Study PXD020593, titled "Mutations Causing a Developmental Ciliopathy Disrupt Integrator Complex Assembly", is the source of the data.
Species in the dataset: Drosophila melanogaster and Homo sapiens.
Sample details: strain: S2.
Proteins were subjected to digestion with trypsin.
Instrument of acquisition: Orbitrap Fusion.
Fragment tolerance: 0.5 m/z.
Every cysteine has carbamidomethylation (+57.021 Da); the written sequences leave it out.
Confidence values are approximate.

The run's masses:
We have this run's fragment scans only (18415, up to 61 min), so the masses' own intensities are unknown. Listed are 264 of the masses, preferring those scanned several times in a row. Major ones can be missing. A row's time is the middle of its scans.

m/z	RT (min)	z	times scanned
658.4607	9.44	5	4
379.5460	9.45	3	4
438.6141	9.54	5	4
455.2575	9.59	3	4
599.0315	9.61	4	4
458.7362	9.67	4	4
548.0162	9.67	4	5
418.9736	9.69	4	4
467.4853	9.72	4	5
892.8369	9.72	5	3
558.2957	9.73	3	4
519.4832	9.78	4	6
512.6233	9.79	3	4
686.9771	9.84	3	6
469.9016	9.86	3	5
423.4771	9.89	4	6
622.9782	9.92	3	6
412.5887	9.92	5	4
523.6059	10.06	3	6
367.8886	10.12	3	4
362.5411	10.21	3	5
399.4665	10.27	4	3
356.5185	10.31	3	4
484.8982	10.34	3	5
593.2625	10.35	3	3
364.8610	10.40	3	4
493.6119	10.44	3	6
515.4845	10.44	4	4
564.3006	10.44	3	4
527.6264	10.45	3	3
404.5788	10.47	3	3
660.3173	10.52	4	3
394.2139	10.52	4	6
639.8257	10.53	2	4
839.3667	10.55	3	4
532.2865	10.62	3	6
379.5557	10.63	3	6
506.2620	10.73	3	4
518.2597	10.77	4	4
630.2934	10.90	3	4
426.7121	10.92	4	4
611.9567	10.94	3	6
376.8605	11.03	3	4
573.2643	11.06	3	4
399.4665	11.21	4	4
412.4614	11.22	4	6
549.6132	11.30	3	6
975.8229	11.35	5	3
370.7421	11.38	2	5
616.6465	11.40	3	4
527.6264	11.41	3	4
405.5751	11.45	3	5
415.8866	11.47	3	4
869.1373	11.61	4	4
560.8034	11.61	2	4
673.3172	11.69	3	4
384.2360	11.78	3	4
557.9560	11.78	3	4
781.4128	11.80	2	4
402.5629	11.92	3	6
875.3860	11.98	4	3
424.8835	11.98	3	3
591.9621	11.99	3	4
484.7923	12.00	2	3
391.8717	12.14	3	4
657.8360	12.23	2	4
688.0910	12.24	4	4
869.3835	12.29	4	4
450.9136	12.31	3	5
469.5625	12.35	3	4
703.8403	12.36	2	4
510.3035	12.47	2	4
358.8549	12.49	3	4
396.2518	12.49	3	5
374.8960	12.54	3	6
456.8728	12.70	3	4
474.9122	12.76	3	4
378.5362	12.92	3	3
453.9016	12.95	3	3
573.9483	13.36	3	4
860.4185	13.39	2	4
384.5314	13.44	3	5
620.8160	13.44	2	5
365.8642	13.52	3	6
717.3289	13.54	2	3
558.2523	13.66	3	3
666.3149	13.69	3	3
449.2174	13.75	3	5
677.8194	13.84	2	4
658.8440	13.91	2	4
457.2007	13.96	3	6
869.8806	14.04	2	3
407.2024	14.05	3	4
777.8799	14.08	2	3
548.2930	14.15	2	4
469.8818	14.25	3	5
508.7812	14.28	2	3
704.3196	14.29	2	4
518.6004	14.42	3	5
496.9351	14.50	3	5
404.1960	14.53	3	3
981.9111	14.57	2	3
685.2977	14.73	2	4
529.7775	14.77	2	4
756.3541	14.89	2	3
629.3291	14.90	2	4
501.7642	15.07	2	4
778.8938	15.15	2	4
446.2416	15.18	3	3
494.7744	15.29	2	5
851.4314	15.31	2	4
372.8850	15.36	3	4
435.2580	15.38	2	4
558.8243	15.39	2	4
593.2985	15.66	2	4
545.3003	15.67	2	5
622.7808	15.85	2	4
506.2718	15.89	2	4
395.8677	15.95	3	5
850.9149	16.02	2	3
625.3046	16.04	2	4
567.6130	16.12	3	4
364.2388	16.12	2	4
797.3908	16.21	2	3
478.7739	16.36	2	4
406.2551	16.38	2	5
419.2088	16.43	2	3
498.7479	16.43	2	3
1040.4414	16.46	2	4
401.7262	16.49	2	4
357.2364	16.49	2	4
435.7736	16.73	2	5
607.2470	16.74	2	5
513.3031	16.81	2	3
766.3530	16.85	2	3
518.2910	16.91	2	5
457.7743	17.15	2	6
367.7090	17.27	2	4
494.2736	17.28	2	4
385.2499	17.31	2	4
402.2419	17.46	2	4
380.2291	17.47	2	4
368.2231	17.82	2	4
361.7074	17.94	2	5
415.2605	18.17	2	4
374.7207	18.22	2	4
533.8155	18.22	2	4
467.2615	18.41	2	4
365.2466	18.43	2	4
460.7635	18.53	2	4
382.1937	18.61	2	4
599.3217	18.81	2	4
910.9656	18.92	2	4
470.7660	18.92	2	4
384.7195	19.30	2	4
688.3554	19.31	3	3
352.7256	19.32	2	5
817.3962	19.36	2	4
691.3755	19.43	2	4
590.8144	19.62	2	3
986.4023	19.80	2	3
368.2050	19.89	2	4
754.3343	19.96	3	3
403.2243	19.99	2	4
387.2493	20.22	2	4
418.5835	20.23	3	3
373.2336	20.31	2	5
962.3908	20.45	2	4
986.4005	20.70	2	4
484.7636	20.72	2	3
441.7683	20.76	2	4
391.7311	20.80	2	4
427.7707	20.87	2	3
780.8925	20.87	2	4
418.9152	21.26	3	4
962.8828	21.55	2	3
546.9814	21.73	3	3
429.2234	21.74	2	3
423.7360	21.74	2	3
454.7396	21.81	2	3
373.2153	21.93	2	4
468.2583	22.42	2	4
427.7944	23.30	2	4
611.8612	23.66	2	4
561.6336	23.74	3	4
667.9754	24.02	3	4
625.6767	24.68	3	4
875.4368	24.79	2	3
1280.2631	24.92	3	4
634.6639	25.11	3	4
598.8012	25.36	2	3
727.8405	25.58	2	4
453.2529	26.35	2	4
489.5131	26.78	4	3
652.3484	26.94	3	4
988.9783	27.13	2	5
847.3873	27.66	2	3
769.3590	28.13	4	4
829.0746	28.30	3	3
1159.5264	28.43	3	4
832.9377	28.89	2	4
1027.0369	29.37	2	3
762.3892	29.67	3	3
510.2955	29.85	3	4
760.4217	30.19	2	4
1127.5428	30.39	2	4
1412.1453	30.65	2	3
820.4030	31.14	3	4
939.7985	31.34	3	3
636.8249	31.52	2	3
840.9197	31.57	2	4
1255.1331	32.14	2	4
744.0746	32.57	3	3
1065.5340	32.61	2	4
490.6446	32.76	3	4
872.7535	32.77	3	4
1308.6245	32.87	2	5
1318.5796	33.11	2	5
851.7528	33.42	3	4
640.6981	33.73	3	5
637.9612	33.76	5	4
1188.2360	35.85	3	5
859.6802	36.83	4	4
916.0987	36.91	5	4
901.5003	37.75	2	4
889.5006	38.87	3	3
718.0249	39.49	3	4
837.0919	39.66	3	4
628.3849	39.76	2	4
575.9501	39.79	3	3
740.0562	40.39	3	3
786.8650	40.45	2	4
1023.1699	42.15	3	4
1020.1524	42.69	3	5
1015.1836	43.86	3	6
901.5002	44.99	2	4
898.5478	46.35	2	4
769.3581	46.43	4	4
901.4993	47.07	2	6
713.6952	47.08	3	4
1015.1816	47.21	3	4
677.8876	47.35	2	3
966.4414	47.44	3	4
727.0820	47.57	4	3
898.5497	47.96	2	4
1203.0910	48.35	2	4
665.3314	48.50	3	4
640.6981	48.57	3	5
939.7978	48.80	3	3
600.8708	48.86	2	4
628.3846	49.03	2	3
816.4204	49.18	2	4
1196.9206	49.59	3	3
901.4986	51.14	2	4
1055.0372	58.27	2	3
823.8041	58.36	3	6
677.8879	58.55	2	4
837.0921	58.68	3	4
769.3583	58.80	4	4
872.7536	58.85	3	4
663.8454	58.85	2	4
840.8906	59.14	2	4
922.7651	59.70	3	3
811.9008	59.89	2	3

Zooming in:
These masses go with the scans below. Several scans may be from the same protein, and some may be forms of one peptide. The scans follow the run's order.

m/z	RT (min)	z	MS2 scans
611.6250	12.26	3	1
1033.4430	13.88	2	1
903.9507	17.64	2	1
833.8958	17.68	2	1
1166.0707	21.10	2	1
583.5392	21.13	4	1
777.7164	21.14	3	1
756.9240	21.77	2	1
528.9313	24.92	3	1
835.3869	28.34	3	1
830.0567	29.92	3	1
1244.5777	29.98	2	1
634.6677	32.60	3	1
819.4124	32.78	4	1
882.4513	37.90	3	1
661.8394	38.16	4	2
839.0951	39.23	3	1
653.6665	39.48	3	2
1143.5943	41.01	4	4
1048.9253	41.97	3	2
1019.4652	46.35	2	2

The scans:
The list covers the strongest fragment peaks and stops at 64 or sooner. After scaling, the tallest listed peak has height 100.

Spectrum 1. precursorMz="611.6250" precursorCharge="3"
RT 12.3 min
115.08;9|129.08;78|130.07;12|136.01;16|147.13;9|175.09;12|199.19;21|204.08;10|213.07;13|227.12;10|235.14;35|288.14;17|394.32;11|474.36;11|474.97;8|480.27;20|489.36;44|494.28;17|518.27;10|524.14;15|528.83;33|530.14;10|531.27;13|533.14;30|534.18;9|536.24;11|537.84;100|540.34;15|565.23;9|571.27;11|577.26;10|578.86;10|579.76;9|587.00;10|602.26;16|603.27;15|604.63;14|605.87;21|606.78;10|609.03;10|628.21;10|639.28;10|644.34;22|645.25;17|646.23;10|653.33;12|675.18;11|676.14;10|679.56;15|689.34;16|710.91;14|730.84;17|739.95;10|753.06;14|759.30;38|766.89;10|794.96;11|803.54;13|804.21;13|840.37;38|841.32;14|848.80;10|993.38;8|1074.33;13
Interpreted peaks: y1 = 175.09, y4 = 524.14, y5 = 639.28, y7 = 840.37, y8++ = 489.36, y9 = 1074.33, y9++ = 537.84, y11++ = 675.18, y12++ = 739.95, y13++ = 804.21, b2 = 227.12, b5 = 644.34, b6 = 759.30, b8 = 993.38, y9-H2O++ = 528.83, a2 = 199.19, precursor-H2O+++ = 605.87, immonium Y = 136.01, y7 isotope = 841.32
Top candidate: LLKECDPHSNDYVSR
Chance of being right: 0.99
Not ruled out: none

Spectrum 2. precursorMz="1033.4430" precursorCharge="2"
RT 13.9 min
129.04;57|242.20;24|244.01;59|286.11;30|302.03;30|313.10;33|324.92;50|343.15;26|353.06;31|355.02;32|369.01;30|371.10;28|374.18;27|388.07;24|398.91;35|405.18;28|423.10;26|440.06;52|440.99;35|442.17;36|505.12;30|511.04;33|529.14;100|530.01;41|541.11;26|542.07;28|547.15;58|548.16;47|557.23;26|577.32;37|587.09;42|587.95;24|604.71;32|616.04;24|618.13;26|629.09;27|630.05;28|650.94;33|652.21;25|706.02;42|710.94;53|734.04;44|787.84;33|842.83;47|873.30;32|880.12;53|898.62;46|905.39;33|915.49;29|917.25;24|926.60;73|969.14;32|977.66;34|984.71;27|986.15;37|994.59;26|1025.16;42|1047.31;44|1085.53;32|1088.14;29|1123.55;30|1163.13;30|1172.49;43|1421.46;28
Interpreted peaks: y5 = 577.32, y8 = 905.39, y10 = 1047.31, y14++ = 710.94, b4 = 405.18, b6 = 547.15, y1-H2O = 129.04, y3-NH3 = 374.18, b3-H2O = 286.11, b4-NH3 = 388.07, b6-H2O = 529.14, a7 = 618.13, b6-H2O isotope = 530.01
Top candidate: SSETAAVSNGDAAAEQAN[Deamidated]DEK
Chance of being right: 0.35
Not ruled out: SSETAAVSNGDAAAEQ[Deamidated]ANDEK (0.15); other (0.50)

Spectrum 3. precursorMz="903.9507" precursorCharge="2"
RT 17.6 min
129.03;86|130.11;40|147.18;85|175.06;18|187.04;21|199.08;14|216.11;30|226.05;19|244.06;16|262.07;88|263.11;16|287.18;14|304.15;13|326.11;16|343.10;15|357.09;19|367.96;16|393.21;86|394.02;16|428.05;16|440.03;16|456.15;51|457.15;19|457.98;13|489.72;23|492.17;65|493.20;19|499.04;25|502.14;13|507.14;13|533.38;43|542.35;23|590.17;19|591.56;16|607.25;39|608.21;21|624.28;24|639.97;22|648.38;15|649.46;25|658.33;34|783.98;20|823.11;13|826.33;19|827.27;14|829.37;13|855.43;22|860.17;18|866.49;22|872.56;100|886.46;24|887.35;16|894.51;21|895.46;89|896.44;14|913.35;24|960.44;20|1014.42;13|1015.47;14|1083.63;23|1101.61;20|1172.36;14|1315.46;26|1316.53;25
Interpreted peaks: y1 = 147.18, y2 = 262.07, y3 = 393.21, y4 = 492.17, y5 = 607.25, b3 = 343.10, b4 = 456.15, b6 = 624.28, b8 = 826.33, b9 = 913.35, b10 = 1014.42, b11 = 1101.61, b13 = 1315.46, b13++ = 658.33, y2-H2O = 244.06, y5-NH3 = 590.17, b3-NH3 = 326.11, a1 = 129.03, y3 isotope = 394.02, b4 isotope = 457.15, y4 isotope = 493.20, b13 isotope = 1316.53
Top candidate: RGELPATTSTSVDVMDK
Chance of being right: 0.99
Not ruled out: none

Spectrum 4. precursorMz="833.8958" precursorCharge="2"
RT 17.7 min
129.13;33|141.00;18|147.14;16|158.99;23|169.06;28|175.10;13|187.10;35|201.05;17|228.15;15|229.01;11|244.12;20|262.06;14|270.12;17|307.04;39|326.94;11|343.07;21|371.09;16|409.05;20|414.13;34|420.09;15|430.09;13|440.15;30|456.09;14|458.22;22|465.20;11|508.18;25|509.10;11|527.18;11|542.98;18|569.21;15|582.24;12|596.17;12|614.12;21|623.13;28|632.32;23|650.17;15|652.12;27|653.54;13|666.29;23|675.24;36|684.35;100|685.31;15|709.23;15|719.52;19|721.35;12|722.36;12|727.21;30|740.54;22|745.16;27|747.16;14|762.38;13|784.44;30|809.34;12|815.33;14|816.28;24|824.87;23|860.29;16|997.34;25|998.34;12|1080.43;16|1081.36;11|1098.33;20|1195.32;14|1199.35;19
Interpreted peaks: y1 = 147.14, y2 = 262.06, y3 = 409.05, y4 = 508.18, y5 = 623.13, y6 = 722.36, y7 = 809.34, y9 = 997.34, y10 = 1098.33, y11 = 1199.35, y13++ = 684.35, b2 = 187.10, b6 = 569.21, y1-H2O = 129.13, y10-H2O = 1080.43, y13-H2O++ = 675.24, b2-H2O = 169.06, a2 = 158.99, a5 = 440.15, precursor-H2O++ = 824.87, y4 isotope = 509.10, y9 isotope = 998.34
Top candidate: GELPATTSTSVDVM[Oxidation]DK
Chance of being right: 0.99
Not ruled out: none

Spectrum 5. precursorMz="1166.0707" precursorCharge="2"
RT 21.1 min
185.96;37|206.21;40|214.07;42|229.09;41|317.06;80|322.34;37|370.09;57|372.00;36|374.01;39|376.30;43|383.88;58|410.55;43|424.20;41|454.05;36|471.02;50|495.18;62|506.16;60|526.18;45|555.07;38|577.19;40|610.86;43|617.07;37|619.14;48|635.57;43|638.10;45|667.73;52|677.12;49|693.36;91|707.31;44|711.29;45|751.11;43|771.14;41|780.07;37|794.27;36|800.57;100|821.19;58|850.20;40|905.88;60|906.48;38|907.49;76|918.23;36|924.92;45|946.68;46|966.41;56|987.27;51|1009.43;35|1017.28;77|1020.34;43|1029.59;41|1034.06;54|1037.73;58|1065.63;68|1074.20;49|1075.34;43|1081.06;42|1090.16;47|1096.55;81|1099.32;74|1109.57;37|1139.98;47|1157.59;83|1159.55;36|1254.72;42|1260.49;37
Interpreted peaks: y3 = 374.01, y5 = 707.31, y6 = 821.19, y10++ = 638.10, y16++ = 1017.28, b5 = 506.16, b6 = 619.14
Top candidate: AILAHIYHHAMHDNWFQAR
Chance of being right: 0.95
Not ruled out: none

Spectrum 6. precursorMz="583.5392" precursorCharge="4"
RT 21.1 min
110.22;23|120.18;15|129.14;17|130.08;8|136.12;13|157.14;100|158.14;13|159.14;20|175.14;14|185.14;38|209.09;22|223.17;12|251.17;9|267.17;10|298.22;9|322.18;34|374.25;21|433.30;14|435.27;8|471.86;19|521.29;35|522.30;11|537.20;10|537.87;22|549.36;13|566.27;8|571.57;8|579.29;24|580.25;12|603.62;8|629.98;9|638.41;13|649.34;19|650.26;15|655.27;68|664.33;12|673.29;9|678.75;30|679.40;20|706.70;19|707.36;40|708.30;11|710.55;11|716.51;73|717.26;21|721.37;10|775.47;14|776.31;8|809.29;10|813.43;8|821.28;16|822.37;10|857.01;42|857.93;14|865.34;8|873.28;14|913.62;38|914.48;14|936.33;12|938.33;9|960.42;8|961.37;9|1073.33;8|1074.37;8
The same neutral mass as scan 5, at another charge and at about the same time. Recurring here: scan 5's y3, y5, y6 and y10++.
Interpreted peaks: y1 = 175.14, y3 = 374.25, y4 = 521.29, y5 = 707.36, y6 = 821.28, y7 = 936.33, y8 = 1073.33, y8++ = 537.20, y10++ = 638.41, y11++ = 706.70, y11+++ = 471.86, y12++ = 775.47, y13++ = 857.01, y13+++ = 571.57, y14++ = 913.62, y15+++ = 655.27, y17+++ = 716.51, b2 = 185.14, b3 = 298.22, b11++ = 629.98, a2 or y1-H2O = 157.14, precursor-H2O++++ = 579.29, immonium H = 110.22, immonium F = 120.18, immonium Y = 136.12, immonium W = 159.14, y4 isotope = 522.30, y5 isotope = 708.30, y6 isotope = 822.37
Top candidate: AILAHIYHHAMHDNWFQAR
Chance of being right: 0.99
Not ruled out: none

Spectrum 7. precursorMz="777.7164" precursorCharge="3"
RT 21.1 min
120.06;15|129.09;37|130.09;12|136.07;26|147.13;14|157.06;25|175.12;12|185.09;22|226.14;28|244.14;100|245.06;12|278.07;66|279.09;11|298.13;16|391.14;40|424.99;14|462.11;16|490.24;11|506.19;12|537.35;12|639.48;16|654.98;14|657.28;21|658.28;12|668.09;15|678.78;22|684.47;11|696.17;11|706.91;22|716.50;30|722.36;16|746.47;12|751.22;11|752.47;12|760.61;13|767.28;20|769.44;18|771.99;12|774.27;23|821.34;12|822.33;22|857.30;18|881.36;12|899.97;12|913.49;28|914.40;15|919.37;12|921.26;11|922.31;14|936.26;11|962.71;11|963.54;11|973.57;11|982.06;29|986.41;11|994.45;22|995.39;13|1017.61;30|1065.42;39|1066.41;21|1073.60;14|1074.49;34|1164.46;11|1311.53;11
The same neutral mass as scan 6, at another charge and at about the same time. Recurring here: scan 6's y6, y7, y8, y8++, y11++, y13++, y14++ and y17+++.
Interpreted peaks: y1 = 175.12, y6 = 821.34, y7 = 936.26, y8 = 1073.60, y8++ = 537.35, y11++ = 706.91, y13++ = 857.30, y14++ = 913.49, y15++ = 982.06, y16++ = 1017.61, y16+++ = 678.78, y17++ = 1074.49, y17+++ = 716.50, b2 = 185.09, b3 = 298.13, b5 = 506.19, b17+++ = 696.17, a2 or y1-H2O = 157.06, b8 or y7-NH3 = 919.37, y17-H2O++ or y17-NH3++ = 1065.42, precursor-H2O+++ = 771.99, immonium F = 120.06, immonium Y = 136.07
Top candidate: AILAHIYHHAMHDNWFQAR
Chance of being right: 0.99
Not ruled out: none

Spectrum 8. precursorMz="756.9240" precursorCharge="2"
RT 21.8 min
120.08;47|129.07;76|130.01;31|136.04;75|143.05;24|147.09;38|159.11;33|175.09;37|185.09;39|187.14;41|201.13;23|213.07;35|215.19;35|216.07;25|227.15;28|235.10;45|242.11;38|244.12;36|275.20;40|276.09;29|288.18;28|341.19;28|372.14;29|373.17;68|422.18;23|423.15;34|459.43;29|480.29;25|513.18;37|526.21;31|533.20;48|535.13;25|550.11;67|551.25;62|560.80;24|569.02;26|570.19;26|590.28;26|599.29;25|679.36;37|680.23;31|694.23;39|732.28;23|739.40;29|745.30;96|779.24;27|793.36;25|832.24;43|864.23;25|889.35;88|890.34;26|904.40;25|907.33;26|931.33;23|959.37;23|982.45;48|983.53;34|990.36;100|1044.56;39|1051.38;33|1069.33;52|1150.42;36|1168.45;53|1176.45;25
Interpreted peaks: y1 = 147.09, y2 = 275.20, y5 = 590.28, y8 = 931.33, y9 = 1044.56, b2 = 242.11, b3 = 341.19, y1-H2O = 129.07
Top candidate: IQVQLNQVSDLQK
Chance of being right: 0.85
Not ruled out: other (0.15)

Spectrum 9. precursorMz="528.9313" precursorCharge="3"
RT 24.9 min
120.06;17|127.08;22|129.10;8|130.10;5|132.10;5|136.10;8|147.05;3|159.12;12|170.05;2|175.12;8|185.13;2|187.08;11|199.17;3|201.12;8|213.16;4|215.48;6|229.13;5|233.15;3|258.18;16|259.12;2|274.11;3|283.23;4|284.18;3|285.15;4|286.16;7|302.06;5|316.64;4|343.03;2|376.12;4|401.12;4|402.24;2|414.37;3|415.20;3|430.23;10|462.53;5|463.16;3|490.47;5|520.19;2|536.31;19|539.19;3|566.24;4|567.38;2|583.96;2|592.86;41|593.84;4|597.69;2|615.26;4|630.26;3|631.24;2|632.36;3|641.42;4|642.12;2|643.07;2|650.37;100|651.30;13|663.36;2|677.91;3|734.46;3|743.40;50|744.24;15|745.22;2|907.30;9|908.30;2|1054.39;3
Interpreted peaks: y1 = 175.12, y2 = 274.11, y3 = 430.23, y5 = 632.36, y8++ = 536.31, y9++ = 592.86, y10++ = 650.37, y11++ = 743.40, b2 = 286.16, b3 = 401.12, y7-NH3 = 907.30, a2 = 258.18, immonium F = 120.06, immonium Y = 136.10, immonium W = 159.12, y7-NH3 isotope = 908.30
Top candidate: VWDLFYESDRVR
Chance of being right: 0.99
Not ruled out: none

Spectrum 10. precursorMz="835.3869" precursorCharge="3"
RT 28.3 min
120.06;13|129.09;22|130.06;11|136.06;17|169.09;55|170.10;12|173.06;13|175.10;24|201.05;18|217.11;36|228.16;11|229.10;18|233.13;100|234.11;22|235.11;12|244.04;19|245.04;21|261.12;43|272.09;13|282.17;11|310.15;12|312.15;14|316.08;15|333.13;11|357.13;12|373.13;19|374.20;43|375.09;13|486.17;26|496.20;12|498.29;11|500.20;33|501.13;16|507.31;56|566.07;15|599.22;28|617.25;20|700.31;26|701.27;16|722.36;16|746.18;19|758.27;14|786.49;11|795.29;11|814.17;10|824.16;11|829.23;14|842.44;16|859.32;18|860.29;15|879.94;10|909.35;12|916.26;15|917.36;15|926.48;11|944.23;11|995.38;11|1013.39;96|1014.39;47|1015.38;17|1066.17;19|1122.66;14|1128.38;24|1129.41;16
Interpreted peaks: y1 = 175.10, y2 = 312.15, y4 = 500.20, y5 = 599.22, y6 = 700.31, y8 = 916.26, y9 = 1013.39, y9++ = 507.31, y10 = 1128.38, y13++ = 722.36, y14++ = 758.27, y16++ = 879.94, y19++ = 1066.17, y20++ = 1122.66, b2 = 261.12, b3 = 374.20, b5 = 617.25, b7 = 859.32, b14++ = 795.29, a1 = 120.06, a2 = 233.13, b6 or b13++ = 746.18, b3 isotope = 375.09, y9 isotope = 1014.39, y10 isotope = 1129.41
Top candidate: M[Oxidation]IINEELMASLDDPSETVGMHR
Chance of being right: 0.99
Not ruled out: none

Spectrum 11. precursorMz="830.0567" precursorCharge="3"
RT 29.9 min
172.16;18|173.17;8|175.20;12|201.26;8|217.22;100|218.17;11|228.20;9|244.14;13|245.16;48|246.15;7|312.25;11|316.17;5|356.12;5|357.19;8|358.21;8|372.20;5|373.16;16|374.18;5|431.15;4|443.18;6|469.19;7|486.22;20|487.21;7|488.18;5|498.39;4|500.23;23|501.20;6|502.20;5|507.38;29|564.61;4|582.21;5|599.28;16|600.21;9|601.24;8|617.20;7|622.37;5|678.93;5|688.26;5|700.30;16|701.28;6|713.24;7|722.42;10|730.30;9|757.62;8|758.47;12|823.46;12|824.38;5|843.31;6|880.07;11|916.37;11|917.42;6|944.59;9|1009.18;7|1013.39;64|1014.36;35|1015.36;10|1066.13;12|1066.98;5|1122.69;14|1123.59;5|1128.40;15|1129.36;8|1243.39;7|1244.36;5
Against scan 10, the neutral mass is about 15.99 Da lighter. Shared peaks include that scan's y8, y9, y9++, y10, y13++, y16++, y19++ and y20++. Moved by the same mass: that scan's b2 to 245.16, b7 to 843.31.
Interpreted peaks: y1 = 175.20, y2 = 312.25, y3 = 443.18, y4 = 500.23, y5 = 599.28, y6 = 700.30, y8 = 916.37, y9 = 1013.39, y9++ = 507.38, y10 = 1128.40, y11 = 1243.39, y11++ = 622.37, y12++ = 678.93, y13++ = 722.42, y14++ = 757.62, y15++ = 823.46, y16++ = 880.07, y17++ = 944.59, y18++ = 1009.18, y19++ = 1066.13, y20++ = 1122.69, b2 = 245.16, b6 = 730.30, b7 = 843.31, y5-NH3 = 582.21, a2 = 217.22, y4 isotope = 501.20, y6 isotope = 701.28, y8 isotope = 917.42, y9 isotope = 1014.36, y10 isotope = 1129.36, y11 isotope = 1244.36
Top candidate: MIINEELMASLDDPSETVGMHR
Chance of being right: 0.99
Not ruled out: none

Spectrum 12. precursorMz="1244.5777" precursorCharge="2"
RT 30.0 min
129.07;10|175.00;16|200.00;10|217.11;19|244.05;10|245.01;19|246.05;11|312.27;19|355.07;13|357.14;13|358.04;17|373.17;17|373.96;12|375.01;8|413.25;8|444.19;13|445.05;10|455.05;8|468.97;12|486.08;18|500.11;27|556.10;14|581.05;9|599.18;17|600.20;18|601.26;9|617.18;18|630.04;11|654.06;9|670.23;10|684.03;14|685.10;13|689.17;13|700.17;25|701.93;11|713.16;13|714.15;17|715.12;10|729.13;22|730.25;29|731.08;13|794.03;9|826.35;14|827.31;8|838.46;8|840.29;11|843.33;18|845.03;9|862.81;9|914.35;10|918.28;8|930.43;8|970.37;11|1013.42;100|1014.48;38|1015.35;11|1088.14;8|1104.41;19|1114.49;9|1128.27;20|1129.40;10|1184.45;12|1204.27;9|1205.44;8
The same neutral mass as scan 11, in a different charge state and at about the same time. Recurring here: that scan's b6, b7, y1, y4, y5, y6, y9 and y10.
Interpreted peaks: y1 = 175.00, y4 = 500.11, y5 = 599.18, y6 = 700.17, y9 = 1013.42, y10 = 1128.27, b2 = 245.01, b3 = 358.04, b6 = 730.25, b7 = 843.33, b4-NH3 = 455.05, b6-NH3 = 713.16, b7-NH3 = 826.35, b10-H2O = 1114.49, a2 = 217.11, a4 = 444.19, a10 = 1104.41, b6 isotope = 731.08, b7-NH3 isotope = 827.31, y9 isotope = 1014.48, y10 isotope = 1129.40
Top candidate: MIINEELMASLDDPSETVGMHR
Chance of being right: 0.99
Not ruled out: none

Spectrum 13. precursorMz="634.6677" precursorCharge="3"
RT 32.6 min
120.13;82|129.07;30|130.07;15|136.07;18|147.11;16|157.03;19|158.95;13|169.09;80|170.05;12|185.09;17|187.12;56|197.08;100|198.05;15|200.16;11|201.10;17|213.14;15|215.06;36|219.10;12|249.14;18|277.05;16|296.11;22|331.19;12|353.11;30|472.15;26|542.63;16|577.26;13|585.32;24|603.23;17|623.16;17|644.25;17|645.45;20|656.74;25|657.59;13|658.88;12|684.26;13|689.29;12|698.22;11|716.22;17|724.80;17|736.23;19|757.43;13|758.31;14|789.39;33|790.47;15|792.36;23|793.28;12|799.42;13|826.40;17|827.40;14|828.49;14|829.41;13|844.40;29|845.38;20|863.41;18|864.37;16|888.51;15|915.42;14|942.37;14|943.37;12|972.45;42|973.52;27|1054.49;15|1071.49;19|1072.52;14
Interpreted peaks: y1 = 147.11, y6 = 645.45, y7 = 792.36, y8 = 863.41, b6 = 623.16, b7 = 736.23, y1-H2O = 129.07, y2-NH3 = 187.12, a3 = 353.11, immonium F = 120.13
Top candidate: ENHGANIFGVAFNTLLGK
Chance of being right: 0.90
Not ruled out: none

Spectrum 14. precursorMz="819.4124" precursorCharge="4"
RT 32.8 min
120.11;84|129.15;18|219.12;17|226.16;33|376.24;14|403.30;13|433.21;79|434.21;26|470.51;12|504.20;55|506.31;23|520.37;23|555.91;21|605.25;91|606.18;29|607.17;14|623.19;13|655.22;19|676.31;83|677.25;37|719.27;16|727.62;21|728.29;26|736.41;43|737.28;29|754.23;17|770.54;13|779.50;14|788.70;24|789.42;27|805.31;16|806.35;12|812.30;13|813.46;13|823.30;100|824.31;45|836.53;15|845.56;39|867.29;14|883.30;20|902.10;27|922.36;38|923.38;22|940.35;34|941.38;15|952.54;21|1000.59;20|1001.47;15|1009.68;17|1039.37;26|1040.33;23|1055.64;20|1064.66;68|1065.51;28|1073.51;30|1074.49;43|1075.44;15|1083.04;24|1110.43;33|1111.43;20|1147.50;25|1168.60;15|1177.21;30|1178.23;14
Interpreted peaks: y3 = 376.24, y4 = 433.21, y5 = 504.20, y6 = 605.25, y7 = 676.31, y8 = 823.30, y9 = 922.36, y11 = 1147.50, y15++ = 788.70, y16++ = 845.56, y17++ = 902.10, y18++ = 952.54, y19++ = 1009.68, y20++ = 1083.04, b6 = 623.19, b7 = 736.41, b8 = 883.30, b9 = 940.35, b10 = 1039.37, b10++ = 520.37, b11 = 1110.43, b11++ = 555.91, b20++ = 1064.66, b22++ = 1177.21, y8-H2O = 805.31, y16-H2O++ = 836.53, b7-NH3 = 719.27, b20-H2O++ = 1055.64, immonium F = 120.11, y4 isotope = 434.21, y7 isotope = 677.25, y8 isotope = 824.31, b9 isotope = 941.38, b11 isotope = 1111.43
Top candidate: ENHGANIFGVAFNTLLGKDEPQVFATAGSNR
Chance of being right: 0.99
Not ruled out: none

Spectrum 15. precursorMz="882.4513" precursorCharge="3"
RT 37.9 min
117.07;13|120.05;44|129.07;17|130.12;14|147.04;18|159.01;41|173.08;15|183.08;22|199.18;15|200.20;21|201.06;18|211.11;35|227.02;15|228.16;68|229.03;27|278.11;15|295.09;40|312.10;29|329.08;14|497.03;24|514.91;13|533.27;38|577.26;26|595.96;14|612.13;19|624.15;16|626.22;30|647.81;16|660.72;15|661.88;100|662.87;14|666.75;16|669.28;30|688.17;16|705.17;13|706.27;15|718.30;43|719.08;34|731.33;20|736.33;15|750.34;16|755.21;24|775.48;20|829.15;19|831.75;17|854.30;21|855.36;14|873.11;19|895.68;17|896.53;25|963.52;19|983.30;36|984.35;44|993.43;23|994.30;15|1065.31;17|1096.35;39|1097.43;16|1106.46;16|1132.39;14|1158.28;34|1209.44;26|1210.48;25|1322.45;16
Interpreted peaks: y1 = 147.04, y2 = 278.11, y5 = 624.15, y6 = 755.21, y7 = 854.30, y8 = 983.30, y9 = 1096.35, y10 = 1209.44, y19++ = 1158.28, b9 = 1065.31, b9++ = 533.27, b10++ = 626.22, b12++ = 718.30, b14++ = 831.75, y1-H2O = 129.07, b2-H2O = 183.08, b3-H2O = 312.10, b6-NH3 = 669.28, a2 = 173.08, y11++ or b11++ = 661.88, b11 or y11 = 1322.45, immonium W = 159.01, y7 isotope = 855.36, y9 isotope = 1097.43
Top candidate: ISEPMKLEHWALLLEVMQSMMK with an M+1 precursor
Chance of being right: 0.99
Not ruled out: none

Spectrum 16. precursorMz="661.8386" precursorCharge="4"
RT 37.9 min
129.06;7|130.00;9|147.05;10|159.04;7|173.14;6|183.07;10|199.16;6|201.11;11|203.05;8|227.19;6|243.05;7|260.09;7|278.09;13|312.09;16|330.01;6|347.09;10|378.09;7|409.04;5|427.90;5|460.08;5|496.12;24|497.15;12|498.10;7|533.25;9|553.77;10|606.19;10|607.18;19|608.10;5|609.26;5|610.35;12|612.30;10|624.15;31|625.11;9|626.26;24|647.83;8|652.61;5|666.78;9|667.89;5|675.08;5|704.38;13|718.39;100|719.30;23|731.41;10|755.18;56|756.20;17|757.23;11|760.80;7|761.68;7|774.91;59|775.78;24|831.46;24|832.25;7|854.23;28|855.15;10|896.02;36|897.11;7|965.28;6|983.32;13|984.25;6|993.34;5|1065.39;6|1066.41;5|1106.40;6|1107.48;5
Interpreted peaks: y1 = 147.05, y2 = 278.09, y3 = 409.04, y4 = 496.12, y5 = 624.15, y6 = 755.18, y6++ = 378.09, y7 = 854.23, y8 = 983.32, b2 = 201.11, b3 = 330.01, b9 = 1065.39, b9++ = 533.25, b10++ = 626.26, b12++ = 718.39, b13++ = 774.91, b14++ = 831.46, b15++ = 896.02, y1-H2O = 129.06, y1-NH3 = 130.00, y2-H2O = 260.09, y5-H2O = 606.19, y5-NH3 = 607.18, y8-H2O = 965.28, b2-H2O = 183.07, b3-H2O = 312.09, immonium W = 159.04, y5-NH3 isotope = 608.10, y5 isotope = 625.11, y6 isotope = 756.20, y7 isotope = 855.15, y8 isotope = 984.25, b9 isotope = 1066.41
Top candidate: ISEPMKLEHWALLLEVMQSMMK
Chance of being right: 0.99
Not ruled out: none

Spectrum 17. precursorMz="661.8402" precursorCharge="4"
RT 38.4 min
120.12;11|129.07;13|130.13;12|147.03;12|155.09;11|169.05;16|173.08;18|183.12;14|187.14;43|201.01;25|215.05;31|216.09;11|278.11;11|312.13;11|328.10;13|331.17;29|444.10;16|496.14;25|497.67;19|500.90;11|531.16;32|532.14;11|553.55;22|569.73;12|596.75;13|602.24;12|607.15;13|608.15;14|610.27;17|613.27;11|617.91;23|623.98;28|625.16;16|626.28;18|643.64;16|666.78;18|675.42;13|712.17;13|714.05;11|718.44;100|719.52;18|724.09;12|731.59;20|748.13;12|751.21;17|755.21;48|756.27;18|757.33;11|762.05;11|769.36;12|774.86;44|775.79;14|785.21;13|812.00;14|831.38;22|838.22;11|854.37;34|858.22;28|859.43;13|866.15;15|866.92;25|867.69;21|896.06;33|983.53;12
The same precursor as scan 16 and at about the same time. The peaks in common include that scan's b13++, b14++, b15++, y1, y2, y4, y6 and y7.
Interpreted peaks: y1 = 147.03, y2 = 278.11, y4 = 496.14, y6 = 755.21, y7 = 854.37, b2 = 201.01, b10++ = 626.28, b12++ = 718.44, b13++ = 774.86, b14++ = 831.38, b15++ = 896.06, y5-NH3 = 607.15, a2 = 173.08, y6 isotope = 756.27
Top candidate: ISEPMKLEHWALLLEVMQSMMK
Chance of being right: 0.99
Not ruled out: none

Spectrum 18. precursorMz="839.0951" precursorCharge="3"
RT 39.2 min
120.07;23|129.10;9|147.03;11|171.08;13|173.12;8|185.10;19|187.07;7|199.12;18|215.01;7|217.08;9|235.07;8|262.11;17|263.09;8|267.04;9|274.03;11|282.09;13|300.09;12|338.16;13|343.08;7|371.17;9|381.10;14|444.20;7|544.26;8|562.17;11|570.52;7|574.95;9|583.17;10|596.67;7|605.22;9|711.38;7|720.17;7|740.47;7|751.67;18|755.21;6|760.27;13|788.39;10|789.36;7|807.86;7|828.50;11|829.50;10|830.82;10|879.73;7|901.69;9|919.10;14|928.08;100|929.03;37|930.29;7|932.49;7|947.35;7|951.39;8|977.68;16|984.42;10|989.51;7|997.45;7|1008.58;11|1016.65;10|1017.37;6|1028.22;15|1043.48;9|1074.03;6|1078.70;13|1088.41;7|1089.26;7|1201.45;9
Interpreted peaks: y1 = 147.03, y2 = 262.11, y8 = 951.39, y9 = 1088.41, y15++ = 879.73, y16++ = 928.08, y17++ = 977.68, y18++ = 1028.22, y19++ = 1078.70, b5 = 562.17, y1-H2O = 129.10, y16-H2O++ = 919.10, b5-H2O = 544.26, a2 = 235.07, y10 or b11 = 1201.45, immonium F = 120.07
Top candidate: FDPTTVPTITQLLHEINAFDDK
Chance of being right: 0.99
Not ruled out: none

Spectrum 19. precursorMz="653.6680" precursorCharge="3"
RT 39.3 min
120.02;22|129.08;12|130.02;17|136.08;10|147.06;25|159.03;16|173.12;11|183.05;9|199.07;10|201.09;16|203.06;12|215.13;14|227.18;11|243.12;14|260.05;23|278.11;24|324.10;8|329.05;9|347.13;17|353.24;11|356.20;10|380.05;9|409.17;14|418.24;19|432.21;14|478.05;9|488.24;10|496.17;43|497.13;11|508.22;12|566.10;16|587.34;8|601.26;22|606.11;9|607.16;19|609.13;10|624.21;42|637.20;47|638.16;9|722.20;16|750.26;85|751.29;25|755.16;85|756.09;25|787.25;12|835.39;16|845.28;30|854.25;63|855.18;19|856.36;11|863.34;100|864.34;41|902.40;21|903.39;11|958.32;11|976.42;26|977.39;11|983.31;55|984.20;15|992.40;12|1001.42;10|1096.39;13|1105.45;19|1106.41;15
Compared with scan 16, this peptide measures about 685.34 Da lighter. Shared peaks include that scan's y1, y2, y3, y4, y5, y6, y7 and y8. Moved by the same mass, divided by the ion's charge: that scan's b9 to 380.05 (b3 here), b13++ to 432.21 (b7++ here).
Interpreted peaks: y1 = 147.06, y2 = 278.11, y3 = 409.17, y4 = 496.17, y5 = 624.21, y6 = 755.16, y7 = 854.25, y8 = 983.31, y9 = 1096.39, b2 = 243.12, b3 = 380.05, b4 = 566.10, b5 = 637.20, b6 = 750.26, b7 = 863.34, b7++ = 432.21, b8 = 976.42, b9 = 1105.45, y1-NH3 = 130.02, y2-H2O = 260.05, y5-H2O = 606.11, y5-NH3 = 607.16, b7-H2O = 845.28, a7 = 835.39, immonium W = 159.03, y4 isotope = 497.13, b5 isotope = 638.16, b6 isotope = 751.29, y6 isotope = 756.09, y7 isotope = 855.18, b7 isotope = 864.34, b8 isotope = 977.39, y8 isotope = 984.20, b9 isotope = 1106.41
Top candidate: LEHWALLLEVMQSMMK
Chance of being right: 0.99
Not ruled out: none

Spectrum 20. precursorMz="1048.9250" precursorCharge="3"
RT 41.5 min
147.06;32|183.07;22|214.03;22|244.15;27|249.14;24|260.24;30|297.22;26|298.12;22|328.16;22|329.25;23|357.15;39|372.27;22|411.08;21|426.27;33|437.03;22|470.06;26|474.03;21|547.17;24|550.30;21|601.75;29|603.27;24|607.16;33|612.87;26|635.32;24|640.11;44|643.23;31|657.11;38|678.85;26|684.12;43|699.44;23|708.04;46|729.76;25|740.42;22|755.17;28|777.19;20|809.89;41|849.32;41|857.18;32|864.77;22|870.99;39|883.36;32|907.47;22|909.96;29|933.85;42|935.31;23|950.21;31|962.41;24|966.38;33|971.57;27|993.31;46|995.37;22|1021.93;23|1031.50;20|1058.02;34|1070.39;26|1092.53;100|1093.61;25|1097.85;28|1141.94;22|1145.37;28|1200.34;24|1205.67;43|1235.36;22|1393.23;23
Interpreted peaks: y1 = 147.06, y2 = 244.15, y3 = 357.15, y9 = 995.37, y10 = 1092.53, y11 = 1205.67, y11++ = 603.27, y16++ = 809.89, y19++ = 966.38, y27++ = 1393.23, b9 = 1070.39, b12++ = 657.11, b13++ = 708.04, y18-H2O++ = 907.47, b17-H2O++ = 883.36, y10 isotope = 1093.61
Top candidate: N[Deamidated]DEELNKLLSGVTIAQGGVLPNIQAVLLPK
Chance of being right: 0.80
Not ruled out: NDEELN[Deamidated]KLLSGVTIAQGGVLPNIQAVLLPK (0.10)

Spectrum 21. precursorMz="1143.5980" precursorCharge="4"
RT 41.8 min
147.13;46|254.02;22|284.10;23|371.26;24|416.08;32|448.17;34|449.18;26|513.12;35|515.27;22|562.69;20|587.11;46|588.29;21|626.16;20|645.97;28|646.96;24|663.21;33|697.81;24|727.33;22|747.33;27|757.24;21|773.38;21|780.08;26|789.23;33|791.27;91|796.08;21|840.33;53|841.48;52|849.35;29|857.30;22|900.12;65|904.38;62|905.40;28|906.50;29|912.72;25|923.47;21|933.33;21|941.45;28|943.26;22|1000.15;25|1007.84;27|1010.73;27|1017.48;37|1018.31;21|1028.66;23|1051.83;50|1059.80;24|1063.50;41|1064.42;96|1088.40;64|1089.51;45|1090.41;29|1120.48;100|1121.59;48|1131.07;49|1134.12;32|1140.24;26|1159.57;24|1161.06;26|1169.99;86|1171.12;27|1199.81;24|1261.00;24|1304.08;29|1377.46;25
Interpreted peaks: -
Top candidate: unknown

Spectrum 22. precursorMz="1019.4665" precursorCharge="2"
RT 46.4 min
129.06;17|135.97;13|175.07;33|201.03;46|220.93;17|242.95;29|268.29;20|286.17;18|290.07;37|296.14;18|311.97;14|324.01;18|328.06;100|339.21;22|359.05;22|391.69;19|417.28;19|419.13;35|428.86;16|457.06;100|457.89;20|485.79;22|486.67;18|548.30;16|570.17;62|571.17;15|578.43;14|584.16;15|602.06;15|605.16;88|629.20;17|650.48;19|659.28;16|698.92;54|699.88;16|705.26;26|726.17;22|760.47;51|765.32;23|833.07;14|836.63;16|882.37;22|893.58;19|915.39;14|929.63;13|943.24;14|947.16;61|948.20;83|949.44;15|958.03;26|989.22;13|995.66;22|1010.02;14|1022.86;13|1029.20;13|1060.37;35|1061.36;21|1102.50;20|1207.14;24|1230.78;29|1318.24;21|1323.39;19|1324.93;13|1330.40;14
Interpreted peaks: y1 = 175.07, y2 = 290.07, y3 = 419.13, y4 = 605.16, y7 = 947.16, y8 = 1060.37, y11++ = 726.17, y8 isotope = 1061.36
Top candidate: CLAELEDFINEVWEDR
Chance of being right: 0.99
Not ruled out: none

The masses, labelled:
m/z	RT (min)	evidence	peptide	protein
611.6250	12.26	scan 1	LLKECDPHSNDYVSR	eIF3c
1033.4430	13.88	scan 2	SSETAAVSNGDAAAEQAN[Deamidated]DEK (only a guess)	GM15464p (C7LAA5), if the peptide is right
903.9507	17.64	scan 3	RGELPATTSTSVDVMDK	eIF3c
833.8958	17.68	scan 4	GELPATTSTSVDVM[Oxidation]DK	eIF3c
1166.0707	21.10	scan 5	AILAHIYHHAMHDNWFQAR	eIF3c
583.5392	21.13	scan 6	AILAHIYHHAMHDNWFQAR	eIF3c
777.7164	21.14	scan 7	AILAHIYHHAMHDNWFQAR	eIF3c
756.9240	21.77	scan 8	IQVQLNQVSDLQK	-
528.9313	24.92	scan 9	VWDLFYESDRVR	eIF3c
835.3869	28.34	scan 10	M[Oxidation]IINEELMASLDDPSETVGMHR	eIF3c
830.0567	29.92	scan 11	MIINEELMASLDDPSETVGMHR	eIF3c
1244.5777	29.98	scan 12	MIINEELMASLDDPSETVGMHR	eIF3c
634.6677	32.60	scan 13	ENHGANIFGVAFNTLLGK	esc
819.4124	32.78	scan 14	ENHGANIFGVAFNTLLGKDEPQVFATAGSNR	esc
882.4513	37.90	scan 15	ISEPMKLEHWALLLEVMQSMMK with an M+1 precursor	eIF3c
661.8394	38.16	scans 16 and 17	ISEPMKLEHWALLLEVMQSMMK	eIF3c
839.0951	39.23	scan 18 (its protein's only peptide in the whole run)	FDPTTVPTITQLLHEINAFDDK	Prim1 (rests on one peptide)
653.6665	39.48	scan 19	LEHWALLLEVMQSMMK	eIF3c
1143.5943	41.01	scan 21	unknown	-
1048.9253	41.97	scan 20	N[Deamidated]DEELNKLLSGVTIAQGGVLPNIQAVLLPK (site uncertain)	His2A
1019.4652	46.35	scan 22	CLAELEDFINEVWEDR	eIF3c

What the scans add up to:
- Scans 1, 3, 4, 5, 6, 7, 9, 10, 11, 12, 15, 16, 17, 19 and 22: 9 peptides of Eukaryotic translation initiation factor 3 subunit C (eIF3c, A1ZAX1). These scans cover residues 107-122, 368-389, 435-449, 500-516, 534-552, 731-742 and 791-812 of its 910 residues.
- Scans 13 and 14: 2 peptides of Polycomb protein esc (esc, Q24338). These scans cover residues 70-100 of its 425 residues.